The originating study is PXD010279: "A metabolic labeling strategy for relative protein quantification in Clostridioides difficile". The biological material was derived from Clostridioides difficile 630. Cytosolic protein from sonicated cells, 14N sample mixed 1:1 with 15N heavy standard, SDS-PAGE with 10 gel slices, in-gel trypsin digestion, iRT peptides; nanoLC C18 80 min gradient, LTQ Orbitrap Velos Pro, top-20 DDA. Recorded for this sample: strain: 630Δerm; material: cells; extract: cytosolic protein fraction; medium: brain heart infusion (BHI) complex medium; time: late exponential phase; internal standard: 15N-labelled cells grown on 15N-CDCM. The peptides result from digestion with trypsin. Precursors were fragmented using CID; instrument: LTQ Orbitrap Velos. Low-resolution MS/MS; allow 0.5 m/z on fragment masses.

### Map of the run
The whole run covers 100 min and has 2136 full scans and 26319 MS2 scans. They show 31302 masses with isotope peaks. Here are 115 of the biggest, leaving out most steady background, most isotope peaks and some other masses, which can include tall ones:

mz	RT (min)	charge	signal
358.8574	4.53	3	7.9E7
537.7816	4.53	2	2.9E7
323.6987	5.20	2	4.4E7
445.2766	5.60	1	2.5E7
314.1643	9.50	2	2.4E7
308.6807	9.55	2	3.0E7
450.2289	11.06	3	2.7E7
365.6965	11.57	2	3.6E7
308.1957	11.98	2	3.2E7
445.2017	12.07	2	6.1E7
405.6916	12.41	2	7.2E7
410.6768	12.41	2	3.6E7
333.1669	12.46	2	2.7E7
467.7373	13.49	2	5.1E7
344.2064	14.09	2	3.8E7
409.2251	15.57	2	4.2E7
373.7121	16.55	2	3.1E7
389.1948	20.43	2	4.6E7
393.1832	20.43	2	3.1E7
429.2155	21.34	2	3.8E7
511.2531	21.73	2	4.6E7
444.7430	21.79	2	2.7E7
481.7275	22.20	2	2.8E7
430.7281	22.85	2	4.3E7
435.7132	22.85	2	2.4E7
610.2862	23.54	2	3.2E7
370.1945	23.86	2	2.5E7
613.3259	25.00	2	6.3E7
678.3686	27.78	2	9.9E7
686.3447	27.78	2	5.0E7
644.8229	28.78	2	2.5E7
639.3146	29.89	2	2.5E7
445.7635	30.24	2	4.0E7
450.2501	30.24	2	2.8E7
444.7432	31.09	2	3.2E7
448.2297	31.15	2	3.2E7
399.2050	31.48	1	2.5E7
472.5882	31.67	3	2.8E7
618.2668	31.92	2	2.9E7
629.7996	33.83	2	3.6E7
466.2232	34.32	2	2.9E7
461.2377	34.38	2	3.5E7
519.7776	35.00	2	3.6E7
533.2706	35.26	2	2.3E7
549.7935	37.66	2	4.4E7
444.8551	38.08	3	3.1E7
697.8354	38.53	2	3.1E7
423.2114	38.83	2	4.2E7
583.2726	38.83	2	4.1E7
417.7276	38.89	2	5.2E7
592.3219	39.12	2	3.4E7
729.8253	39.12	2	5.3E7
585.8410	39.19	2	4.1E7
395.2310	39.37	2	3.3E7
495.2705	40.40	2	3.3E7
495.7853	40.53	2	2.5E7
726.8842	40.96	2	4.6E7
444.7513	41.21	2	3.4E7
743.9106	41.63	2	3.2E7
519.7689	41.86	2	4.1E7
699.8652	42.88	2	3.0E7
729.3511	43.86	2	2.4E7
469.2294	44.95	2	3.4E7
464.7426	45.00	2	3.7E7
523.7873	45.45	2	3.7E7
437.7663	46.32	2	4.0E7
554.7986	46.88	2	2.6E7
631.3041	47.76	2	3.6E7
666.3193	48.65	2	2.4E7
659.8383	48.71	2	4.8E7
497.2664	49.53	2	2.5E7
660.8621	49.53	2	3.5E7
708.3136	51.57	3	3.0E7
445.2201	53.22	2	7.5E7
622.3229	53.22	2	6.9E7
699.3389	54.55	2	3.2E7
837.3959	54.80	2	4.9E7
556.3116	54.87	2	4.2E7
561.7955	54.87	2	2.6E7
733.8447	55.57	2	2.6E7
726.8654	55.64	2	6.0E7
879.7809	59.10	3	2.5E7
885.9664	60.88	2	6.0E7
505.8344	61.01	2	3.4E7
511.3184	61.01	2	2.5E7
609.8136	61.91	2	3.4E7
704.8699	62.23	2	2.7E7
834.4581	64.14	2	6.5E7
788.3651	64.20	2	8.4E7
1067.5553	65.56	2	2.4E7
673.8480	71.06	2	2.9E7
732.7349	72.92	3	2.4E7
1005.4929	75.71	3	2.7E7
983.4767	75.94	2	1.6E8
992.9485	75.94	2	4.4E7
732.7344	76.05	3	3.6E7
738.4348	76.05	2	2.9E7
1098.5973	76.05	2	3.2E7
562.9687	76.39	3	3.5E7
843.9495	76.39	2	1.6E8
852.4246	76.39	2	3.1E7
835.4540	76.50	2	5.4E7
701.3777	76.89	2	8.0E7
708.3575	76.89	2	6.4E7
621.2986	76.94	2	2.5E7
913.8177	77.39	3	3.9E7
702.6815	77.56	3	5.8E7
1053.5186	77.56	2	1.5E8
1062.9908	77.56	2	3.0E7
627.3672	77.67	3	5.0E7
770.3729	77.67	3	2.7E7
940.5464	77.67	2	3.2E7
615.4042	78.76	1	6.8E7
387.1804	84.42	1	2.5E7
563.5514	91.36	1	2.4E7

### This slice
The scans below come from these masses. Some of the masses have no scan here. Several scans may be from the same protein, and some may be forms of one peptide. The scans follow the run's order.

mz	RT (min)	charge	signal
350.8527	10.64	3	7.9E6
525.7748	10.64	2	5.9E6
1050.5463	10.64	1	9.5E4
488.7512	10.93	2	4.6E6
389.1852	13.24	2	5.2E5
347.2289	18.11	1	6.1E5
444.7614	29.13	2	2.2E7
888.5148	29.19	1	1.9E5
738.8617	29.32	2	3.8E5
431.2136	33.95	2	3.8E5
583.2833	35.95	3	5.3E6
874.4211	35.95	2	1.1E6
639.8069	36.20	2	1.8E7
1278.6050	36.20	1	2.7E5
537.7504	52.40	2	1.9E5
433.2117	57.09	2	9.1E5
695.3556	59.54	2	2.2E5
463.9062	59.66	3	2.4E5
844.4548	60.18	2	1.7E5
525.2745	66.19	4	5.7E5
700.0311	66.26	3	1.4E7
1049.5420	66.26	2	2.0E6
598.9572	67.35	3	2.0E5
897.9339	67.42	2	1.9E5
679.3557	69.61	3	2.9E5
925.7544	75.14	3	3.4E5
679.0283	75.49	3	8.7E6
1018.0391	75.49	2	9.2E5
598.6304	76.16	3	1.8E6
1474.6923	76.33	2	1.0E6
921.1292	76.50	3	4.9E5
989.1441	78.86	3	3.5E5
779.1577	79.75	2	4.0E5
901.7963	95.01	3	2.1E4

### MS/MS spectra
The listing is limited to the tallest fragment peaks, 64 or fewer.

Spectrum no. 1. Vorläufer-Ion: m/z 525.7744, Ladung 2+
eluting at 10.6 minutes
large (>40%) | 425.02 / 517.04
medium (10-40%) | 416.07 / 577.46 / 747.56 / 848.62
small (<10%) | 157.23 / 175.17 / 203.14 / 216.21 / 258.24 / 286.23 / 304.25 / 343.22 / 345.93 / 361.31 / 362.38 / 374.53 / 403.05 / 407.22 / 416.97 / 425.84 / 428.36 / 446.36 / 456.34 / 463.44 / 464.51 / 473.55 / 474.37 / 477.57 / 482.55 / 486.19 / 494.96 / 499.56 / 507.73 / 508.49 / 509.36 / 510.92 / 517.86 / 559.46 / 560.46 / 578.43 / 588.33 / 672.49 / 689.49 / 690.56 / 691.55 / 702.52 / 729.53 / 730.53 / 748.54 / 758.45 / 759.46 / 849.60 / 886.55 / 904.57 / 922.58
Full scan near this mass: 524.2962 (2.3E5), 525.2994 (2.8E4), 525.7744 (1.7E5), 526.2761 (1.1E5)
Identified fragments: {"b2": 203.14, "b3": 304.25, "b4-H2O": 343.22, "b4": 361.31, "y3": 362.38, "y7 2+": 374.53, "y8-H2O 2+": 416.07, "y8 2+": 425.02, "b5-H2O": 456.34, "y4": 463.44, "y4 M+1": 464.51, "b5": 474.37, "y9 2+": 482.55, "parent-H2O 2+": 517.04, "y5-H2O": 559.46, "y5": 577.46, "y5 M+1": 578.43, "y6": 690.56, "y6 M+1": 691.55, "y7": 747.56, "y8": 848.62, "y8 M+1": 849.60}
First choice: SDTGINTSKK
Conf.: almost certain
Competing matches: -

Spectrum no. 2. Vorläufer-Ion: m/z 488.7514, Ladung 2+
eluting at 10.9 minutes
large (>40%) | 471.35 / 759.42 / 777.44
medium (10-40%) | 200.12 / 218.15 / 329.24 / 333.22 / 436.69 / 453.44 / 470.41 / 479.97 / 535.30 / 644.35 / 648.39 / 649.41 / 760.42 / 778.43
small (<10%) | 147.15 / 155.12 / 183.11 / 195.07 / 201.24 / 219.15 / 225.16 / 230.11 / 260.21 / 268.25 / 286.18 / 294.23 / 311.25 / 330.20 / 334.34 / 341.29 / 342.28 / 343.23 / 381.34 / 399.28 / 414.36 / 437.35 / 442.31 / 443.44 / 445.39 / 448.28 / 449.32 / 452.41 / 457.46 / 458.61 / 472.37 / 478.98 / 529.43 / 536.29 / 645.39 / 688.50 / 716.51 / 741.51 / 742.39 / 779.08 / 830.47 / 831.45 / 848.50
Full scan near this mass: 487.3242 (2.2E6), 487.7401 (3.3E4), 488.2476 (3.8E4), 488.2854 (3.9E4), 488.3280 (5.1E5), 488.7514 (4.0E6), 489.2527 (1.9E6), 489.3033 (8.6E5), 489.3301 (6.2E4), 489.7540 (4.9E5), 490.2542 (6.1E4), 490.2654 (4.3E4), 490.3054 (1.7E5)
Identified fragments: {"y1": 147.15, "b2-NH3": 183.11, "b2": 200.12, "y2": 218.15, "b3-H2O": 311.25, "b3": 329.24, "y3": 333.22, "b4": 442.31, "b4 M+1": 443.44, "y4": 448.28, "y4 M+1": 449.32, "y8 2+": 453.44, "parent-H2O 2+": 479.97, "y5": 535.30, "y5 M+1": 536.29, "b6": 644.35, "b6 M+1": 645.39, "y6": 648.39, "y6 M+1": 649.41, "b7-H2O": 741.51, "b7": 759.42, "y7": 777.44, "y7 M+1": 778.43, "b8": 830.47, "b8 M+1": 831.45}
First choice: AKEISDDAK
Conf.: almost certain
Competing matches: -

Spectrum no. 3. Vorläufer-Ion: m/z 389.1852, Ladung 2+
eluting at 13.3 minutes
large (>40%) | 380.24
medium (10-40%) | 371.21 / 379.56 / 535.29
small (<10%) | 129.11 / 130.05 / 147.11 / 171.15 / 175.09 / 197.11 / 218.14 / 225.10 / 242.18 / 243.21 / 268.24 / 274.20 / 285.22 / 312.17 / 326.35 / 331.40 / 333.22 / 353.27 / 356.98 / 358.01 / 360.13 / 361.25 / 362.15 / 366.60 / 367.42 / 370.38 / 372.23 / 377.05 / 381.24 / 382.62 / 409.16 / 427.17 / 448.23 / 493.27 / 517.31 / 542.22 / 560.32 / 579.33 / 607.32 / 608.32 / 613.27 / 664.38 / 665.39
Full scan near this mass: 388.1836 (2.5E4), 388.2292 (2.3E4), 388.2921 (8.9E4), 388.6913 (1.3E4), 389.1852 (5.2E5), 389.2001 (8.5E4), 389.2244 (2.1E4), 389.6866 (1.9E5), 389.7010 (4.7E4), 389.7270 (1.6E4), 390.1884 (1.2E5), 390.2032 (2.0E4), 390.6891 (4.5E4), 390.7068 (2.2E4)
Relative to scan 2, this peptide measures about 199.13 Da lighter. The peaks in common include scan 2's y1, y2, y3, y4 and y5. Moved by the same mass: scan 2's b7 to 560.32 (b5 here).
Identified fragments: {"y1-H2O": 129.11, "y1": 147.11, "y2": 218.14, "b2-H2O or y4 2+": 225.10, "b3-H2O": 312.17, "y3": 333.22, "parent-H2O 2+": 380.24, "b4-H2O": 427.17, "y4": 448.23, "y5-H2O": 517.31, "y5": 535.29, "b5-H2O": 542.22, "b5": 560.32, "b6-H2O": 613.27}
First choice: EISDDAK
Conf.: almost certain
Competing matches: -

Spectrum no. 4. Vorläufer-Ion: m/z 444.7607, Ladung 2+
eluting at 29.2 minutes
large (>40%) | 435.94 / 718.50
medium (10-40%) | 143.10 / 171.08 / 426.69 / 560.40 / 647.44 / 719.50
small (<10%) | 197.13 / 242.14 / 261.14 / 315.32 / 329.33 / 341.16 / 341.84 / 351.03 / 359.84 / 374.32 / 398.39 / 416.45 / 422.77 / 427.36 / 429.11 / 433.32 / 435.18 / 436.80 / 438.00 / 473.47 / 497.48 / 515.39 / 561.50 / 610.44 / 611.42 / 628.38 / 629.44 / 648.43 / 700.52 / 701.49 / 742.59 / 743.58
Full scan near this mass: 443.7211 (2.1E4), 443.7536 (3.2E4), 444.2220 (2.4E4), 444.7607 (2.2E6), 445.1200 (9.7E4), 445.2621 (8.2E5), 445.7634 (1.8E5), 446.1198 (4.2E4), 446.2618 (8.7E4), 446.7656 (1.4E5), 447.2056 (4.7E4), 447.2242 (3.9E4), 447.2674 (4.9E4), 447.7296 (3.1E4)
Identified fragments: {"a2": 143.10, "b2": 171.08, "b3": 242.14, "y2": 261.14, "b4": 329.33, "y7 2+": 359.84, "y3": 374.32, "parent-H2O 2+": 435.94, "y4": 473.47, "b6-H2O": 497.48, "b6": 515.39, "y5": 560.40, "y5 M+1": 561.50, "b7-H2O": 610.44, "b7": 628.38, "y6": 647.44, "y6 M+1": 648.43, "y7-H2O": 700.52, "y7": 718.50, "y7 M+1": 719.50, "b8": 742.59, "b8 M+1": 743.58}
First choice: GIASSVINK
Conf.: almost certain
Competing matches: -

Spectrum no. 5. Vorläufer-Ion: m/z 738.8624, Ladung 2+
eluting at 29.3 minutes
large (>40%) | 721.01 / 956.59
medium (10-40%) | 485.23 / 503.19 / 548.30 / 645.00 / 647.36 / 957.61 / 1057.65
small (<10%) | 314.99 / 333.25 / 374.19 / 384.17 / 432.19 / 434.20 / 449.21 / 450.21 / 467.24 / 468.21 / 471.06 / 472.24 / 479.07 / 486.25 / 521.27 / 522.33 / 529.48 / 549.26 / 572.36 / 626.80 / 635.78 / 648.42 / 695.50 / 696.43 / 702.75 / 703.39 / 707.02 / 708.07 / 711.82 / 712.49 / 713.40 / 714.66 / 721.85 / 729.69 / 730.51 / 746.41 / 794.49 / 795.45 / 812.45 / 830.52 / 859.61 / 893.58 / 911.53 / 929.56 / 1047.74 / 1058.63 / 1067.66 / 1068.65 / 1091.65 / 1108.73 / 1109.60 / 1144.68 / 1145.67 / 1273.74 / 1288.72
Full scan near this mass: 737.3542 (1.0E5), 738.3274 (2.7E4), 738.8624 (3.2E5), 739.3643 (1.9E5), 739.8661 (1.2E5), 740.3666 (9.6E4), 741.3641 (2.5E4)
Identified fragments: {"b4": 333.25, "y4": 434.20, "b6-H2O": 503.19, "b6": 521.27, "b6 M+1": 522.33, "y10 2+": 529.48, "y5": 548.30, "y5 M+1": 549.26, "y13 2+": 645.00, "y6": 647.36, "y6 M+1": 648.42, "y14 2+": 695.50, "a8": 703.39, "parent-H2O 2+": 729.69, "y7": 746.41, "b9-H2O": 812.45, "b9": 830.52, "y8": 859.61, "b10-H2O": 911.53, "b10": 929.56, "y9": 956.59, "y9 M+1": 957.61, "y10": 1057.65, "y10 M+1": 1058.63, "y11": 1144.68, "y11 M+1": 1145.67, "b13": 1273.74, "y13": 1288.72}
First choice: STGSSTPIVVNDDGK
Conf.: almost certain
Competing matches: -

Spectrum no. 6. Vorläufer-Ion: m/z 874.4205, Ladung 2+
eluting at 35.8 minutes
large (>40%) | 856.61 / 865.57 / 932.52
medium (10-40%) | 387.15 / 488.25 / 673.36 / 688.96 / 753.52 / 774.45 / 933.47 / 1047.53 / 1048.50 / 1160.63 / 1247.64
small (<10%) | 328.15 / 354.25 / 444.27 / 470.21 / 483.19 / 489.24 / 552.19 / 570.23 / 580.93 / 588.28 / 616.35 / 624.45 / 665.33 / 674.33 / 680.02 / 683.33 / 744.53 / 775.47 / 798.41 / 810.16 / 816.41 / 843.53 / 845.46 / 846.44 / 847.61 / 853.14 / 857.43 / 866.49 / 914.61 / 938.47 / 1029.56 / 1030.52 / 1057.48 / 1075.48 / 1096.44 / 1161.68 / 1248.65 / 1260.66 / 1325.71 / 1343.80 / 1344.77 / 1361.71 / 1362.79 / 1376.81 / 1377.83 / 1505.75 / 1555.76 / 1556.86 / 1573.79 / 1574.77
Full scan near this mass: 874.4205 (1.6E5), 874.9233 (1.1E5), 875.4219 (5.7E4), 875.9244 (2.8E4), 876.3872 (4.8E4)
Identified fragments: {"b3-H2O": 354.25, "y3": 387.15, "y4-H2O": 470.21, "b4-H2O": 483.19, "y4": 488.25, "y4 M+1": 489.24, "b5-H2O": 570.23, "b5": 588.28, "y5": 616.35, "y12 2+": 624.45, "y6": 673.36, "y6 M+1": 674.33, "b6-H2O": 683.33, "y13 2+": 688.96, "y14 2+": 753.52, "y7": 774.45, "y7 M+1": 775.47, "b7-H2O": 798.41, "y15 2+": 810.16, "b7": 816.41, "y8": 845.46, "y8 M+1": 846.44, "parent-H2O 2+": 865.57, "y9-H2O": 914.61, "y9": 932.52, "y9 M+1": 933.47, "y10-H2O": 1029.56, "y10": 1047.53, "y10 M+1": 1048.50, "b10-H2O": 1057.48, "b10": 1075.48, "y11": 1160.63, "y11 M+1": 1161.68, "y12": 1247.64, "y12 M+1": 1248.65, "b12": 1260.66, "b13-H2O": 1343.80, "b13": 1361.71, "b13 M+1": 1362.79, "y13": 1376.81, "y13 M+1": 1377.83, "y14": 1505.75, "b15-H2O": 1555.76, "b15": 1573.79, "b15 M+1": 1574.77}
First choice: EIEESIDSATGKTPDR
Conf.: almost certain
Competing matches: -

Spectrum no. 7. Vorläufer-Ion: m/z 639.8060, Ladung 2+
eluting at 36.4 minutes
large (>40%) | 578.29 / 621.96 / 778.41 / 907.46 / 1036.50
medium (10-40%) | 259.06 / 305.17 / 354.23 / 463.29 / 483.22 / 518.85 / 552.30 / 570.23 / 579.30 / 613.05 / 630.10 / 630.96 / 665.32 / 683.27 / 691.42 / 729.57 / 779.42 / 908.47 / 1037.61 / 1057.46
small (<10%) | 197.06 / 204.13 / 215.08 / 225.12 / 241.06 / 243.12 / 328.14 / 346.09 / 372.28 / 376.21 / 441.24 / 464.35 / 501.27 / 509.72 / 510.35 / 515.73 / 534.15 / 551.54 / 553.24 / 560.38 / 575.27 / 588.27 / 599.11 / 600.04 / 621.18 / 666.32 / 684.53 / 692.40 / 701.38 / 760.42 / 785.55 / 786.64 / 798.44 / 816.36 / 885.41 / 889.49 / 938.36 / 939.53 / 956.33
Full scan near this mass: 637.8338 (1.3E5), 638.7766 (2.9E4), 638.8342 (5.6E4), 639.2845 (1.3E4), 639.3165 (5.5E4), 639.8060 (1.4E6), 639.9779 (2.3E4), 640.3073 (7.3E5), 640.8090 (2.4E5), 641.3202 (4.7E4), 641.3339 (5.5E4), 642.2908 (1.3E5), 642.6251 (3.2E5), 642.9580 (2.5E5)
Relative to scan 6, this peptide measures about 469.23 Da lighter. The peaks in common include that scan's b5 and b7. Moved by the same mass: scan 6's y6 to 204.13 (y2 here), y7 to 305.17 (y3 here), y8 to 376.21 (y4 here), y9 to 463.29 (y5 here), y10 to 578.29 (y6 here).
Identified fragments: {"y2": 204.13, "a2": 215.08, "b2-H2O": 225.12, "b2": 243.12, "y3": 305.17, "b3-H2O": 354.23, "b3": 372.28, "y4": 376.21, "y5": 463.29, "y5 M+1": 464.35, "b4-H2O": 483.22, "b4": 501.27, "y10-H2O 2+": 509.72, "y10 2+": 518.85, "b5-H2O": 570.23, "y11 2+": 575.27, "y6": 578.29, "y6 M+1": 579.30, "b5": 588.27, "parent-H2O 2+": 630.96, "b6-H2O": 683.27, "y7": 691.42, "y7 M+1": 692.40, "b6": 701.38, "y8-H2O": 760.42, "y8": 778.41, "y8 M+1": 779.42, "b7-H2O": 798.44, "b7": 816.36, "b8-H2O": 885.41, "y9-H2O": 889.49, "y9": 907.46, "y9 M+1": 908.47, "y10": 1036.50, "y10 M+1": 1037.61, "b10-H2O": 1057.46}
First choice: EIEESIDSATGK
Conf.: almost certain
Competing matches: -

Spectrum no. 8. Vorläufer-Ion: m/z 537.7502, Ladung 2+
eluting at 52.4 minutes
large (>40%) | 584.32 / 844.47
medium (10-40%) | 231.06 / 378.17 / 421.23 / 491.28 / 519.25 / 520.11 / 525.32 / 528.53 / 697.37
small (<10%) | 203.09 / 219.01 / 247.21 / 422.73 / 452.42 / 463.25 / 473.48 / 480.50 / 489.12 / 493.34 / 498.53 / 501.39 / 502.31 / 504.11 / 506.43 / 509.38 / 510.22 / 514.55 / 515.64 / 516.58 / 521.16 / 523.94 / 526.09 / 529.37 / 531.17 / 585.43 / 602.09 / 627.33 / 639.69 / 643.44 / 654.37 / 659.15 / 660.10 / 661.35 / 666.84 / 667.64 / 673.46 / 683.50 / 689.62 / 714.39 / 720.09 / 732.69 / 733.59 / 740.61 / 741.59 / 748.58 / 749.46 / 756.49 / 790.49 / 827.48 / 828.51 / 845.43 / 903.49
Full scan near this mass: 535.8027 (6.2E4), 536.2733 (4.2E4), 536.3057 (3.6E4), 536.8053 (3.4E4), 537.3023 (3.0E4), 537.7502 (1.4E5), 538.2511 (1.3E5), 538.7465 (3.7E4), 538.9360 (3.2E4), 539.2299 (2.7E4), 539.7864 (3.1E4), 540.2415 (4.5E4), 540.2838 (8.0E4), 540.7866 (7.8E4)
Identified fragments: {"a2": 203.09, "b2": 231.06, "b3": 378.17, "y3": 421.23, "a4": 463.25, "b4": 491.28, "parent-H2O 2+": 528.53, "y4": 584.32, "y4 M+1": 585.43, "b5": 654.37, "y5": 697.37, "y6-NH3": 827.48, "y6-NH3 M+1": 828.51, "y6": 844.47, "y6 M+1": 845.43}
First choice: TEFLYMDR
Conf.: almost certain
Competing matches: -

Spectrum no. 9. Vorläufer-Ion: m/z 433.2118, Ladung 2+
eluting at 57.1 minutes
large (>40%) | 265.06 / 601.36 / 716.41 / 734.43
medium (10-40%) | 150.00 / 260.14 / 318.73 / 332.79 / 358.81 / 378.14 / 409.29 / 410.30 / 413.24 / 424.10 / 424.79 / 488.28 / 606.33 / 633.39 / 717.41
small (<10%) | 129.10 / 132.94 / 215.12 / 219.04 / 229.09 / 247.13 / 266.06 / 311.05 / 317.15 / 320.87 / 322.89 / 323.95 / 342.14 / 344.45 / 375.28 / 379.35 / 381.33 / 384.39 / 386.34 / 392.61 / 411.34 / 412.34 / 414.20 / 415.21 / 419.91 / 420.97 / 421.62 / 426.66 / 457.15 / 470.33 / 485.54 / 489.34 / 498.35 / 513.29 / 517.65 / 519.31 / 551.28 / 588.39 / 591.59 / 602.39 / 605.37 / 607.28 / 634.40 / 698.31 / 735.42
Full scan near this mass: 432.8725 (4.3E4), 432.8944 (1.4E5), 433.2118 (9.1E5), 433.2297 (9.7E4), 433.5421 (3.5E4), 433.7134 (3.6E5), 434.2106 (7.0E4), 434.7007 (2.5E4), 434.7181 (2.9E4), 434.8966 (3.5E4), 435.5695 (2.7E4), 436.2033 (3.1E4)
Identified fragments: {"y1": 150.00, "y2-H2O": 247.13, "b2": 260.14, "y2": 265.06, "b6 2+ or y6-H2O 2+": 358.81, "b3": 375.28, "y3": 378.14, "parent-H2O 2+": 424.10, "b4-H2O": 470.33, "b4": 488.28, "b4 M+1": 489.34, "b5": 601.36, "b5 M+1": 602.39, "y5": 606.33, "y5 M+1": 607.28, "b6-H2O": 698.31, "b6": 716.41, "y6": 734.43, "y6 M+1": 735.42}
First choice: MKDLLDM
Conf.: almost certain
Competing matches: -

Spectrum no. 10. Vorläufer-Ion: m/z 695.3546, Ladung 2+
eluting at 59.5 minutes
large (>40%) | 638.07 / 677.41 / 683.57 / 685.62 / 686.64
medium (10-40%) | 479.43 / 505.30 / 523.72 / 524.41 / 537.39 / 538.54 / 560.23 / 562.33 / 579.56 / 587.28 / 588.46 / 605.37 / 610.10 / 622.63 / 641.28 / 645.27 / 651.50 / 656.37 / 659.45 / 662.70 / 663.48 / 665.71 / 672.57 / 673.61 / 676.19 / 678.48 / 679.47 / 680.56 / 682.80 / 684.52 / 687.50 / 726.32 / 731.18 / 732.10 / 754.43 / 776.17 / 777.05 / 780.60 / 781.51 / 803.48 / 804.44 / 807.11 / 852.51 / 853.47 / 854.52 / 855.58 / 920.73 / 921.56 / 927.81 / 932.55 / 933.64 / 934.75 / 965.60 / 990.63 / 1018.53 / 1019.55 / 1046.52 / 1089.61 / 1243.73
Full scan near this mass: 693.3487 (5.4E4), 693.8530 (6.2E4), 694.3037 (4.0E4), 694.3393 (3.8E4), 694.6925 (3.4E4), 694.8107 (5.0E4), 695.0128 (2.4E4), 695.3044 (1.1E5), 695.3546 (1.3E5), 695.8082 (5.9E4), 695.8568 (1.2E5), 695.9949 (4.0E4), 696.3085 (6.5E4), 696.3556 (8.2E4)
Identified fragments: {"y5": 562.33, "b5": 587.28, "y10 2+": 588.46, "y11 2+": 638.07, "y7": 803.48, "y7 M+1": 804.44, "y8": 932.55, "y9": 1046.52, "b11": 1243.73}
First choice: DVENELKNMGLK
Conf.: almost certain
Competing matches: -

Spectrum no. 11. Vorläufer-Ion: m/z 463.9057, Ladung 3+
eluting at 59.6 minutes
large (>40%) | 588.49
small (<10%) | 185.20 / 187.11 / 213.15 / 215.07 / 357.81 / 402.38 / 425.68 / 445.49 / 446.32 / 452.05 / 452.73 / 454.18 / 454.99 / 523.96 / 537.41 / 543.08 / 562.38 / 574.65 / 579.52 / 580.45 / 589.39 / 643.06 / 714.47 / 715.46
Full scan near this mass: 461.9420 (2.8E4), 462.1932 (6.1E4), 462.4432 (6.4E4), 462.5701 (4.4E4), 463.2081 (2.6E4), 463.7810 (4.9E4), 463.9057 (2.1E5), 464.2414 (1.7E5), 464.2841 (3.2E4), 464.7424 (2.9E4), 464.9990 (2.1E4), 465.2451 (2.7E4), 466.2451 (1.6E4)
Identified fragments: {"a2": 187.11, "b2": 215.07, "y9 2+": 523.96, "y10-H2O 2+": 579.52, "y10 2+": 588.49}
First choice: DVENELKNMGLK
Conf.: highly likely
Competing matches: -

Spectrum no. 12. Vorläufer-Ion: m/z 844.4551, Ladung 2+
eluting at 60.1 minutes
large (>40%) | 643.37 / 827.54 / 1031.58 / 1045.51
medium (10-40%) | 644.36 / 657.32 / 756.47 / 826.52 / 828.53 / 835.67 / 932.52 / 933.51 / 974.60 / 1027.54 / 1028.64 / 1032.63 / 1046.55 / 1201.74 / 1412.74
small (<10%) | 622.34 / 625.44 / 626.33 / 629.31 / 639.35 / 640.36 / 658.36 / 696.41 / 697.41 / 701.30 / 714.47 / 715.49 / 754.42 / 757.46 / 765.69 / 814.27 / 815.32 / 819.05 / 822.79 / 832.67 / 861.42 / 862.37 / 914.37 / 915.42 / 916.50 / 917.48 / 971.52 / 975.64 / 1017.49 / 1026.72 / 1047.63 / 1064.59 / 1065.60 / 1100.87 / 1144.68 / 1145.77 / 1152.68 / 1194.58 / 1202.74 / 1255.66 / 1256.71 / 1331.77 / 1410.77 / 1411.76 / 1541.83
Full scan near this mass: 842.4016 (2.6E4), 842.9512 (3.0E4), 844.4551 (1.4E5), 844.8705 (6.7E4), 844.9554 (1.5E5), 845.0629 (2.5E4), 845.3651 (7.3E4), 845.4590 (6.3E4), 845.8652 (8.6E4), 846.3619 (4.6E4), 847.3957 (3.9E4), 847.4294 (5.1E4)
Identified fragments: {"y6-H2O": 625.44, "a7": 629.31, "b7-H2O": 639.35, "y6": 643.37, "y6 M+1": 644.36, "b7": 657.32, "b7 M+1": 658.36, "b8-H2O": 696.41, "b8-NH3": 697.41, "b8": 714.47, "b8 M+1": 715.49, "y7": 756.47, "y7 M+1": 757.46, "y8": 827.54, "y8 M+1": 828.53, "parent-H2O 2+": 835.67, "b9": 861.42, "b9 M+1": 862.37, "b10-H2O": 914.37, "b10": 932.52, "b10 M+1": 933.51, "y9": 974.60, "y9 M+1": 975.64, "b11-H2O": 1027.54, "b11-H2O M+1": 1028.64, "y10": 1031.58, "y10 M+1": 1032.63, "b11": 1045.51, "b11 M+1": 1046.55, "y11": 1144.68, "y11 M+1": 1145.77, "y12": 1201.74, "y12 M+1": 1202.74, "b13": 1255.66, "b16": 1541.83}
First choice: ASQAEGLGFAIPINTAK
Conf.: almost certain
Competing matches: -

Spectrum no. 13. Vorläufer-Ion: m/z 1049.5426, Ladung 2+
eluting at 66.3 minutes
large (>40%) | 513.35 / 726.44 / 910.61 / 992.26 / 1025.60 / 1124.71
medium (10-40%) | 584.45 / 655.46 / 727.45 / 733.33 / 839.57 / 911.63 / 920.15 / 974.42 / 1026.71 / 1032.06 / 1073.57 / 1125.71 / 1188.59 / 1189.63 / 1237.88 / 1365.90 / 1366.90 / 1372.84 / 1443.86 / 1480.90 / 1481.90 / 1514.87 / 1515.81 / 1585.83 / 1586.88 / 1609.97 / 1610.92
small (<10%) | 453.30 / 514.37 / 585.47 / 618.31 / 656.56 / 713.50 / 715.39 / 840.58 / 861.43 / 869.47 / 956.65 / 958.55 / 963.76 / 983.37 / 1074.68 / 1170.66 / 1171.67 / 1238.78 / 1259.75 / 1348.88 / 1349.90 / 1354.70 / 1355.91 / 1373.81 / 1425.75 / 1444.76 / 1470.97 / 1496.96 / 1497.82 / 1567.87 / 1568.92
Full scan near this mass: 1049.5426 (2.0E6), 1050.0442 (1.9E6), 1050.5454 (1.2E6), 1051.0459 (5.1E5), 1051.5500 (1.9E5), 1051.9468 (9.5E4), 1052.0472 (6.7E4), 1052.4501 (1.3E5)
Identified fragments: {"y5": 513.35, "y5 M+1": 514.37, "y6": 584.45, "y6 M+1": 585.47, "b6": 618.31, "y7": 655.46, "y7 M+1": 656.56, "b7-H2O": 715.39, "y8": 726.44, "y8 M+1": 727.45, "b7": 733.33, "y9": 839.57, "y9 M+1": 840.58, "b8": 861.43, "y17 2+": 869.47, "y10": 910.61, "y10 M+1": 911.63, "y18 2+": 920.15, "y19 2+": 963.76, "b9": 974.42, "y20 2+": 992.26, "y11": 1025.60, "y11 M+1": 1026.71, "b10": 1073.57, "b10 M+1": 1074.68, "y12": 1124.71, "y12 M+1": 1125.71, "b11-H2O": 1170.66, "b11": 1188.59, "b11 M+1": 1189.63, "y13": 1237.88, "y13 M+1": 1238.78, "b12": 1259.75, "y14-NH3": 1348.88, "y14-NH3 M+1": 1349.90, "b13-H2O": 1354.70, "y14": 1365.90, "y14 M+1": 1366.90, "b13": 1372.84, "b13 M+1": 1373.81, "b14-H2O": 1425.75, "b14": 1443.86, "b14 M+1": 1444.76, "y15": 1480.90, "y15 M+1": 1481.90, "b15": 1514.87, "b15 M+1": 1515.81, "b16-H2O": 1567.87, "b16": 1585.83, "b16 M+1": 1586.88, "y16": 1609.97, "y16 M+1": 1610.92}
First choice: DGSTKEDQLVDALAAAPIAGR
Conf.: almost certain
Competing matches: -

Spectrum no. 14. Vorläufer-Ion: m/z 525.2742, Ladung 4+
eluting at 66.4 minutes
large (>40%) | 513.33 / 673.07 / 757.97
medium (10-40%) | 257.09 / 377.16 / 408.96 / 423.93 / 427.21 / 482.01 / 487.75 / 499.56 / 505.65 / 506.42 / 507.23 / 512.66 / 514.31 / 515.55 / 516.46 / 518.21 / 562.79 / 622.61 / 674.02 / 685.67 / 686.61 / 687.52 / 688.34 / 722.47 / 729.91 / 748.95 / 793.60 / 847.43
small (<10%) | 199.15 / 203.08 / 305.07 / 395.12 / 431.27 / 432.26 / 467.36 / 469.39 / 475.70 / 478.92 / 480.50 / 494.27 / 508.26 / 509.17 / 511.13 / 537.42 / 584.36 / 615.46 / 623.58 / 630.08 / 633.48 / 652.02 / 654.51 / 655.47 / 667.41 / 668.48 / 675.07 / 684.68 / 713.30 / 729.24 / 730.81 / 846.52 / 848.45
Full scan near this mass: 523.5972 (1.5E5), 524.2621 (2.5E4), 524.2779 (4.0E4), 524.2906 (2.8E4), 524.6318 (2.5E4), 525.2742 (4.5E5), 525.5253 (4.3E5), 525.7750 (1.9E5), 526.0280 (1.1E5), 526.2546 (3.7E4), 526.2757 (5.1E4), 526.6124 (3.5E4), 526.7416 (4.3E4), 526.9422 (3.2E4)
The same neutral mass as scan 13, in a different charge state and at about the same time. Recurring here: that scan's y5, y6 and y7.
Identified fragments: {"b8 2+": 431.27, "b9 2+": 487.75, "y5": 513.33, "y5 M+1": 514.31, "b10 2+": 537.42, "y12 2+": 562.79, "y6": 584.36, "y7": 655.47, "b14-H2O 2+": 713.30, "b14 2+": 722.47, "b15-H2O 2+": 748.95, "b15 2+": 757.97, "b16 2+": 793.60}
First choice: DGSTKEDQLVDALAAAPIAGR
Conf.: highly likely
Competing matches: -

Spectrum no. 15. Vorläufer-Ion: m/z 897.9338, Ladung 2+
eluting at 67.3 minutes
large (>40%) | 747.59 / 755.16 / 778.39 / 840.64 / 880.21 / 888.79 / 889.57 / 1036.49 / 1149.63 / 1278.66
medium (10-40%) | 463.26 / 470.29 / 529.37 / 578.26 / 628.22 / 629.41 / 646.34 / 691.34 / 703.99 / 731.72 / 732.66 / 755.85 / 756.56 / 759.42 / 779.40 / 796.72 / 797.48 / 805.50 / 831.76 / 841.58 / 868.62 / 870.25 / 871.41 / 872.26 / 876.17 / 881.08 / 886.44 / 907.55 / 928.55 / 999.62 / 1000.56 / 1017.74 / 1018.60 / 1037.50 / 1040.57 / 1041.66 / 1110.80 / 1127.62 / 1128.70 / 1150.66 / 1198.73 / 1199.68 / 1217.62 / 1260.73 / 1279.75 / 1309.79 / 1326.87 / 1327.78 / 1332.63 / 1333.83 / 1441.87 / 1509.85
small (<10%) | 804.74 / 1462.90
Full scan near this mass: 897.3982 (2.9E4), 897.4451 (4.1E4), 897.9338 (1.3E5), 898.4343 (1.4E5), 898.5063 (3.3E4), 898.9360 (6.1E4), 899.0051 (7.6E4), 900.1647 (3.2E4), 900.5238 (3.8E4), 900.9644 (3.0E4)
Relative to scan 7, the neutral mass is about 516.26 Da heavier. Recurring here: that scan's y5, y6, y7, y8, y9 and y10. Moved by the same mass: scan 7's b2 to 759.42 (b7 here), b6 to 1217.62 (b11 here), b7 to 1332.63 (b12 here).
Identified fragments: {"y5": 463.26, "y6": 578.26, "b6-H2O": 628.22, "b6": 646.34, "y7": 691.34, "y13 2+": 703.99, "y14 2+": 747.59, "b7": 759.42, "y8": 778.39, "y8 M+1": 779.40, "y16 2+": 840.64, "b8-NH3": 871.41, "b8-NH3 M+1": 872.26, "parent-H2O 2+": 888.79, "y9": 907.55, "y10": 1036.49, "y10 M+1": 1037.50, "y11": 1149.63, "y11 M+1": 1150.66, "b11": 1217.62, "y12": 1278.66, "y12 M+1": 1279.75, "b12": 1332.63}
First choice: N[Deamidated]SVSKEIEESIDSATGK
Conf.: highly likely
Competing matches: -

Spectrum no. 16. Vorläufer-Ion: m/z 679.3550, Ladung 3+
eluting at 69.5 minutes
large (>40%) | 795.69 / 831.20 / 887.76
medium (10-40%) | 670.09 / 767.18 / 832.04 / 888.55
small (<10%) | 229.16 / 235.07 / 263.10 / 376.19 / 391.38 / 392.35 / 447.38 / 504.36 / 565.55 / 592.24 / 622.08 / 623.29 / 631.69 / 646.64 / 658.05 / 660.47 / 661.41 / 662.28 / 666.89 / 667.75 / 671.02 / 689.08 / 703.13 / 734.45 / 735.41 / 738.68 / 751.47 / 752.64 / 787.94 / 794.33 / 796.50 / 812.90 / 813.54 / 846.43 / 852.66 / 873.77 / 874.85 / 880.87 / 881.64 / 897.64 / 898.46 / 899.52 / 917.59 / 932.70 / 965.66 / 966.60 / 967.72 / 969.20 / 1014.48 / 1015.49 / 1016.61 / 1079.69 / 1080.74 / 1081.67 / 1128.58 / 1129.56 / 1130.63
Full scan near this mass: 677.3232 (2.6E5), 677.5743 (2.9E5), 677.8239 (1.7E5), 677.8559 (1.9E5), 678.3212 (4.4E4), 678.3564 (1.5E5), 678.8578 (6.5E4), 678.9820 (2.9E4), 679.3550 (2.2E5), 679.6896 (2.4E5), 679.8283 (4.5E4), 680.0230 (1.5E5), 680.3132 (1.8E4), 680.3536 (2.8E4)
Identified fragments: {"a2": 235.07, "b2": 263.10, "b3": 376.19, "b4": 447.38, "y17 3+": 592.24, "y12 2+": 689.08, "b14 2+": 703.13, "y14 2+ or b15 2+": 767.18, "y15 2+": 795.69, "y16 2+": 831.20, "y17 2+": 887.76, "y18 2+": 969.20}
First choice: VYLAGGVN[Deamidated]SISKDVENELK
Conf.: more likely than not
Competing matches: VYLAGGVNSISKDVEN[Deamidated]ELK - less likely
Too few site-determining ions to place the modification firmly.

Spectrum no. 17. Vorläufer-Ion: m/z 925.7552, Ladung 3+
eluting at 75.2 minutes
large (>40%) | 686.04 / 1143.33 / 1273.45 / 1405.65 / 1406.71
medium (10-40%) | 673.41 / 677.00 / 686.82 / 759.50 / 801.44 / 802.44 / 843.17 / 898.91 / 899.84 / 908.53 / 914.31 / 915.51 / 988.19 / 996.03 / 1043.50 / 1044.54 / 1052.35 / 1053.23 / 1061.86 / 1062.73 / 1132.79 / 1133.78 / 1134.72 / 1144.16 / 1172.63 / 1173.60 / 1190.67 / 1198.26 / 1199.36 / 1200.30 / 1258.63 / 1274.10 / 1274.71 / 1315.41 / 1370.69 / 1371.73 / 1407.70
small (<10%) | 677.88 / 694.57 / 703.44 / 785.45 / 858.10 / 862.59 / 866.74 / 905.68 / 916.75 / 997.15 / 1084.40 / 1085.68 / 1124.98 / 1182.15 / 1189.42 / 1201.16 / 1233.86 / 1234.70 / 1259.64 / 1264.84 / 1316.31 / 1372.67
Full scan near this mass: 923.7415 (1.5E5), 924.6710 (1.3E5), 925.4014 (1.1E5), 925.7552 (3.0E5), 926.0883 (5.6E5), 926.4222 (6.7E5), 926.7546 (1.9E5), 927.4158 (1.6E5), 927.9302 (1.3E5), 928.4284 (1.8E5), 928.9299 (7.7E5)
Identified fragments: {"y5": 673.41, "y11 2+": 686.04, "b11-H2O 2+": 694.57, "b11 2+": 703.44, "y12 2+": 759.50, "b6": 785.45, "y6": 801.44, "b14-H2O 2+": 858.10, "y7": 914.31, "y7 M+1": 915.51, "b16 2+": 988.19, "y16 2+": 996.03, "y8": 1043.50, "y8 M+1": 1044.54, "b18 2+": 1133.78, "y18 2+": 1143.33, "y9": 1172.63, "b19 2+": 1198.26, "b20 2+": 1233.86, "b10": 1258.63, "b10 M+1": 1259.64, "y20 2+ or y10": 1273.45, "b21 2+": 1315.41, "y11": 1370.69, "y11 M+1": 1371.73, "b11": 1405.65, "b11 M+1": 1406.71}
First choice: TEFLYMDRDSFPTEEIQYEAYK
Conf.: almost certain
Competing matches: -

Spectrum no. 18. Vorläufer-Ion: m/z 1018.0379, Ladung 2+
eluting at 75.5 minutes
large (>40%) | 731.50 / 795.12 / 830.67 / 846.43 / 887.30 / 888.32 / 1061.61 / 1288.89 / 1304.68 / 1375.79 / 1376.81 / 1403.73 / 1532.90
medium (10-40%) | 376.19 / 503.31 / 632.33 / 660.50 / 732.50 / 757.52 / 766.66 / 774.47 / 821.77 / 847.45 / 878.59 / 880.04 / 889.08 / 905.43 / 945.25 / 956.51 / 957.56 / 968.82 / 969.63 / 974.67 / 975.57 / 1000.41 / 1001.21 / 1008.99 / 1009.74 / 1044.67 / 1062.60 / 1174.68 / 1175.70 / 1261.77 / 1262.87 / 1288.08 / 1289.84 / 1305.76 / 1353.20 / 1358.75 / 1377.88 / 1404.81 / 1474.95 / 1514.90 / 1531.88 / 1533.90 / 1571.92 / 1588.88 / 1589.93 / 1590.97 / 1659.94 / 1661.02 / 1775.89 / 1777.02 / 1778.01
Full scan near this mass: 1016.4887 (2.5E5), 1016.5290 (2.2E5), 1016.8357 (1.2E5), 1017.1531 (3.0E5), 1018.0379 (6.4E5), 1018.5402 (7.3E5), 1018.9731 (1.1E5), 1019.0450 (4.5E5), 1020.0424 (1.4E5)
Identified fragments: {"b3": 376.19, "y4": 503.31, "y5": 632.33, "b7": 660.50, "y6": 731.50, "y6 M+1": 732.50, "b8-NH3 or y14-H2O 2+": 757.52, "y14 2+": 766.66, "b8": 774.47, "y15 2+": 795.12, "y16 2+": 830.67, "y7": 846.43, "y7 M+1": 847.45, "y17 2+": 887.30, "b18 2+": 945.25, "b10-H2O or y8-H2O": 956.51, "b10-NH3 or y8-NH3": 957.56, "y18 2+": 968.82, "y8 or b10": 974.67, "parent-H2O 2+": 1008.99, "b11-NH3 or y9-NH3": 1044.67, "y9": 1061.61, "y9 M+1": 1062.60, "y10": 1174.68, "y10 M+1": 1175.70, "y11": 1261.77, "y11 M+1": 1262.87, "b13": 1304.68, "b13 M+1": 1305.76, "y12-NH3": 1358.75, "y12": 1375.79, "y12 M+1": 1376.81, "b14": 1403.73, "b14 M+1": 1404.81, "y13": 1474.95, "b15-H2O or y14-NH3": 1514.90, "y14": 1531.88, "b15": 1532.90, "b15 M+1": 1533.90, "y15-NH3": 1571.92, "y15": 1588.88, "y15 M+1": 1589.93, "y16": 1659.94, "y16 M+1": 1661.02, "b17": 1775.89, "b17 M+1": 1777.02}
First choice: VYLAGGVNSISKDVENELK
Conf.: almost certain
Competing matches: -

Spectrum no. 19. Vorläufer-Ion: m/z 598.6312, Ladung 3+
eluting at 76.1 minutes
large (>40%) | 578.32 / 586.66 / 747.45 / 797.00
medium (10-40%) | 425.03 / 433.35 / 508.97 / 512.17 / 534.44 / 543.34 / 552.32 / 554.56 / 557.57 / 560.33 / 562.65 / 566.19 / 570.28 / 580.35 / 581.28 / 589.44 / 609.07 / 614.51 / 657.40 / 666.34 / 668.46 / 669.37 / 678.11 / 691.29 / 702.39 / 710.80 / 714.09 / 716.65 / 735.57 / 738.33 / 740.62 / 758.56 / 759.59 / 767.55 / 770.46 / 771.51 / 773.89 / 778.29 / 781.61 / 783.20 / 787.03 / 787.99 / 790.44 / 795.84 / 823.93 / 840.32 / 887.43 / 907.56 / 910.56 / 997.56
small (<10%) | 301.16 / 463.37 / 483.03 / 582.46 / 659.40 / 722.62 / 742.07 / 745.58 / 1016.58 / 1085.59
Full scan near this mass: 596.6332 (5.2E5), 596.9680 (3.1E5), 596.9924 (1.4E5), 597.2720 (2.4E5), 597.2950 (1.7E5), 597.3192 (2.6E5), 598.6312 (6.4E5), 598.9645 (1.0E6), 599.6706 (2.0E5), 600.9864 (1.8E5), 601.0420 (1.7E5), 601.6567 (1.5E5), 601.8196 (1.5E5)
Compared with scan 15, the neutral mass is about 0.98 Da lighter. Shared peaks include that scan's y5, y6, y7, y8, y9, y14 2+ and y16 2+.
Identified fragments: {"b3": 301.16, "y5": 463.37, "b9 2+": 508.97, "b10-H2O 2+": 543.34, "b10 2+": 552.32, "y6": 578.32, "b11 2+": 609.07, "b12 2+": 666.34, "y7": 691.29, "b14 2+": 745.58, "y14 2+": 747.45, "y8": 778.29, "b15 2+": 795.84, "y15 2+": 797.00, "y16 2+": 840.32, "b8": 887.43, "y9": 907.56, "b9": 1016.58}
First choice: NSVSKEIEESIDSATGK
Conf.: almost certain
Competing matches: -

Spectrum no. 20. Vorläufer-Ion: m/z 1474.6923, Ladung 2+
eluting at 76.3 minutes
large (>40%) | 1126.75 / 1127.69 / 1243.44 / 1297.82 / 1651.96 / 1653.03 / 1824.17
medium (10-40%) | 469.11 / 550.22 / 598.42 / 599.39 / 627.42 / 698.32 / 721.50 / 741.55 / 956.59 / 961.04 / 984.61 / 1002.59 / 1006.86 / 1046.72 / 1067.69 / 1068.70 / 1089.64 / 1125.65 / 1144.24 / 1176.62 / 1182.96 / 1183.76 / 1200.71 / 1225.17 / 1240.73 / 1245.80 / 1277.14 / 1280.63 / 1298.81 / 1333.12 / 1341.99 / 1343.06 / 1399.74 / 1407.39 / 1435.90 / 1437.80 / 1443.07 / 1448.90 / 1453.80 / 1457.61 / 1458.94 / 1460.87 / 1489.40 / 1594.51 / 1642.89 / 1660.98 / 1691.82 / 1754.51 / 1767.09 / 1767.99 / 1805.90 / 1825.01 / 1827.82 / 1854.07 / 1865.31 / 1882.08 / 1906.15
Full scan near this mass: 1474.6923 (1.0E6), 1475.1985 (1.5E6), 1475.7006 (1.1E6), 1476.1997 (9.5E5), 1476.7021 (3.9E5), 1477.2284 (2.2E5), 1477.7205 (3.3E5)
Identified fragments: {"b5": 469.11, "b6": 598.42, "y5": 627.42, "y6": 741.55, "b10": 1067.69, "y10": 1125.65, "y19 2+": 1126.75, "y11": 1240.73, "b22 2+": 1243.44, "b12-NH3": 1280.63, "b12": 1297.82, "b12 M+1": 1298.81, "y12": 1341.99, "b13": 1460.87, "y14": 1651.96, "y14 M+1": 1653.03, "b15-NH3": 1691.82, "y15": 1767.09, "b16-H2O": 1805.90, "b16": 1824.17, "b16 M+1": 1825.01, "y16": 1882.08}
First choice: [Gln->pyro-Glu]-QATNAEVLKEDDYFTDGEVVNYFVAK
Conf.: almost certain
Competing matches: -

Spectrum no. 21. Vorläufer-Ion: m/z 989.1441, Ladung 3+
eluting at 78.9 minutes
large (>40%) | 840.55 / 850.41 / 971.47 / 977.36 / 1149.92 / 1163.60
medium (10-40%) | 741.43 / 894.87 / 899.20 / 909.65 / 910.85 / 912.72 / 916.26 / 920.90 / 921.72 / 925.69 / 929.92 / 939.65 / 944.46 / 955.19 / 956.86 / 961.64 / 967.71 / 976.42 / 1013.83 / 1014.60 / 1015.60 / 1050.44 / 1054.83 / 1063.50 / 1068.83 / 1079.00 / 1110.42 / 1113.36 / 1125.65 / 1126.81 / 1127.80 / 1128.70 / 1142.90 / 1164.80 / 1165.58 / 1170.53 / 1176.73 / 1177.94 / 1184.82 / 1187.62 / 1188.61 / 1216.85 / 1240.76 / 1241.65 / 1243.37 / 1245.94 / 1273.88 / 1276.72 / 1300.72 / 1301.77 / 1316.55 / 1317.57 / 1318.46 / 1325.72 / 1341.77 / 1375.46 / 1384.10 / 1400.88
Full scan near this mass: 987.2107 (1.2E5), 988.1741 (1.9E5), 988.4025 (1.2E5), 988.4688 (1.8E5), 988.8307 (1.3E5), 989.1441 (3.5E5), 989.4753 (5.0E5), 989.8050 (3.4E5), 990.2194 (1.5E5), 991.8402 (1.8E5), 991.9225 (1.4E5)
Compared with scan 20, the neutral mass is about 17.04 Da heavier. The peaks in common include scan 20's y6, y10 and y12.
Identified fragments: {"y6": 741.43, "y7": 840.55, "b16 2+": 920.90, "y8": 939.65, "b18 2+": 1013.83, "b19 2+": 1063.50, "b20 2+": 1113.36, "y10": 1125.65, "y11 or y21 2+": 1240.76, "y12": 1341.77}
First choice: QATNAEVLKEDDYFTDGEVVNYFVAK
Conf.: highly likely
Competing matches: -

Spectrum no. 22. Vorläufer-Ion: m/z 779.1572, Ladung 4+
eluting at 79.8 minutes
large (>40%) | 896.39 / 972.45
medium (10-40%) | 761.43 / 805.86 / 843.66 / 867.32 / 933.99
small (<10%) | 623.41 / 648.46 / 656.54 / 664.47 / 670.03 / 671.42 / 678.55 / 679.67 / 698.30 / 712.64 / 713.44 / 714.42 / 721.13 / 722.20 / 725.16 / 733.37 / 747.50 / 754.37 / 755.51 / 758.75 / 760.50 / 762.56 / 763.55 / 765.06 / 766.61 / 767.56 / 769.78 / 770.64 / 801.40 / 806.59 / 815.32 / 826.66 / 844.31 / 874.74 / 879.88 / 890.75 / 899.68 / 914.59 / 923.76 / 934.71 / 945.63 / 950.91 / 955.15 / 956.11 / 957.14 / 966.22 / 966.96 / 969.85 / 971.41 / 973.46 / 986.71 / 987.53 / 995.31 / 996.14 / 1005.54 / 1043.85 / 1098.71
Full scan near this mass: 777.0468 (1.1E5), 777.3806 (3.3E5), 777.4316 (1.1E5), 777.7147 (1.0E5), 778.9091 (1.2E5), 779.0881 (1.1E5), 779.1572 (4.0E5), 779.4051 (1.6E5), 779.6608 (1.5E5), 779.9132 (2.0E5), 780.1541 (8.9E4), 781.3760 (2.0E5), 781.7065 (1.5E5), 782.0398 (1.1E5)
Identified fragments: no ion series assigned
First choice: not identified

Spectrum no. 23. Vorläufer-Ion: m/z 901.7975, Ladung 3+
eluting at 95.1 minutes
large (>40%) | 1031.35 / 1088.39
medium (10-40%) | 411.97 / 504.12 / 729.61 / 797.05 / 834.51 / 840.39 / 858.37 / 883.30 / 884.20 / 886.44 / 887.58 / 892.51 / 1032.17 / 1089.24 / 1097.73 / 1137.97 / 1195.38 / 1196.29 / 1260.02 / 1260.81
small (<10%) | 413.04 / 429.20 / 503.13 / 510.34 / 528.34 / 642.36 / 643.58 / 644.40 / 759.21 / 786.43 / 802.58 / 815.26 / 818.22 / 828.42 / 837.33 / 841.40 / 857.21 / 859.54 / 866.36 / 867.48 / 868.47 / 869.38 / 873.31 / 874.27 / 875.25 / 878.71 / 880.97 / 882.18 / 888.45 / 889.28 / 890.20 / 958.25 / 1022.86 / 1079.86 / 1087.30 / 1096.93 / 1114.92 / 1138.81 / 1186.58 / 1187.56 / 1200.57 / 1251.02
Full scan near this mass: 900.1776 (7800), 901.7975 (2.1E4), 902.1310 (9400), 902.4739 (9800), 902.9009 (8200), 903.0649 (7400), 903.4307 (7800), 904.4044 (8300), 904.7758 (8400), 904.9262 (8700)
Identified fragments: {"b4": 429.20, "b5": 528.34, "b6": 642.36, "b14 2+": 802.58, "y13 2+": 818.22, "y21 3+": 840.39, "y14 2+": 867.48, "b8": 868.47, "y17 2+": 1031.35, "y18 2+": 1088.39, "b19 2+": 1096.93, "y19 2+": 1137.97, "y20 2+": 1195.38, "y21 2+": 1260.02}
First choice: AIEDVNPETVELHRPYVDDIHLK via the M+1 peak
Conf.: highly likely
Competing matches: AIEDVN[Deamidated]PETVELHRPYVDDIHLK - less likely
The extra dalton could be deamidation or an isotope peak.

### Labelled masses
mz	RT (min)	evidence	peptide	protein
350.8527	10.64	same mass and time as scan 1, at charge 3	SDTGINTSKK	slpA
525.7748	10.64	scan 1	SDTGINTSKK	slpA
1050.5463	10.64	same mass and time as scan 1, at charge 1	SDTGINTSKK	slpA
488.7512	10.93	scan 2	AKEISDDAK	slpA
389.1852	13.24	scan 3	EISDDAK	slpA
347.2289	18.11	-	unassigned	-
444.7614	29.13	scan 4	GIASSVINK	slpA
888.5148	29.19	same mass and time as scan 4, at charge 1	GIASSVINK	slpA
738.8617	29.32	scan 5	STGSSTPIVVNDDGK	Serine protease, HrtA family (Q180C8)
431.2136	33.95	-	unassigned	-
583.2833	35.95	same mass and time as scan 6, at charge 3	EIEESIDSATGKTPDR	slpA
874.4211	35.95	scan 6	EIEESIDSATGKTPDR	slpA
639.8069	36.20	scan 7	EIEESIDSATGK	slpA
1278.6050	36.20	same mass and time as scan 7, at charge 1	EIEESIDSATGK	slpA
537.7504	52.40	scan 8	TEFLYMDR	ptsI
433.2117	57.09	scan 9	MKDLLDM	slpA
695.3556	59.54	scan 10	DVENELKNMGLK	slpA
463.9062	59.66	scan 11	DVENELKNMGLK	slpA
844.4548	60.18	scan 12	ASQAEGLGFAIPINTAK	Serine protease, HrtA family (Q180C8)
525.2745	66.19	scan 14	DGSTKEDQLVDALAAAPIAGR	slpA
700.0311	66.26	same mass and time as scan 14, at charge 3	DGSTKEDQLVDALAAAPIAGR	slpA
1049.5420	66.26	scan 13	DGSTKEDQLVDALAAAPIAGR	slpA
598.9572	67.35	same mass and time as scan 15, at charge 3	N[Deamidated]SVSKEIEESIDSATGK	slpA
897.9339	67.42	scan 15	N[Deamidated]SVSKEIEESIDSATGK	slpA
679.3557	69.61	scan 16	VYLAGGVN[Deamidated]SISKDVENELK (site uncertain)	slpA
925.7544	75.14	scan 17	TEFLYMDRDSFPTEEIQYEAYK	ptsI
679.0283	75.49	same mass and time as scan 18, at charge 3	VYLAGGVNSISKDVENELK	slpA
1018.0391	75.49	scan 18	VYLAGGVNSISKDVENELK	slpA
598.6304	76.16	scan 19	NSVSKEIEESIDSATGK	slpA
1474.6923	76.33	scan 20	[Gln->pyro-Glu]-QATNAEVLKEDDYFTDGEVVNYFVAK	slpA
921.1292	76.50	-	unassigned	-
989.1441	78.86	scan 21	QATNAEVLKEDDYFTDGEVVNYFVAK	slpA
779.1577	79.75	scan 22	unassigned	-
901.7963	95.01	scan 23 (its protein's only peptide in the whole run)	AIEDVNPETVELHRPYVDDIHLK via the M+1 peak	ileS (rests on one peptide)

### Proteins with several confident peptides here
- Scans 1, 2, 3, 4, 6, 7, 9, 10, 11, 13, 14, 15, 16, 18, 19, 20 and 21: 12 peptides of Precursor of the S-layer proteins (slpA, Q183M8). These scans cover residues 471-504, 567-575, 590-610, 617-663 and 704-719 of its 719 residues.
- Scans 5 and 12: 2 peptides of Serine protease, HrtA family (CD630_32840, Q180C8). These scans cover residues 38-52 and 236-252 of its 359 residues.
- Scans 8 and 17: 2 peptides of Phosphoenolpyruvate-protein phosphotransferase (ptsI, Q183J1). These scans cover residues 296-317 of its 570 residues.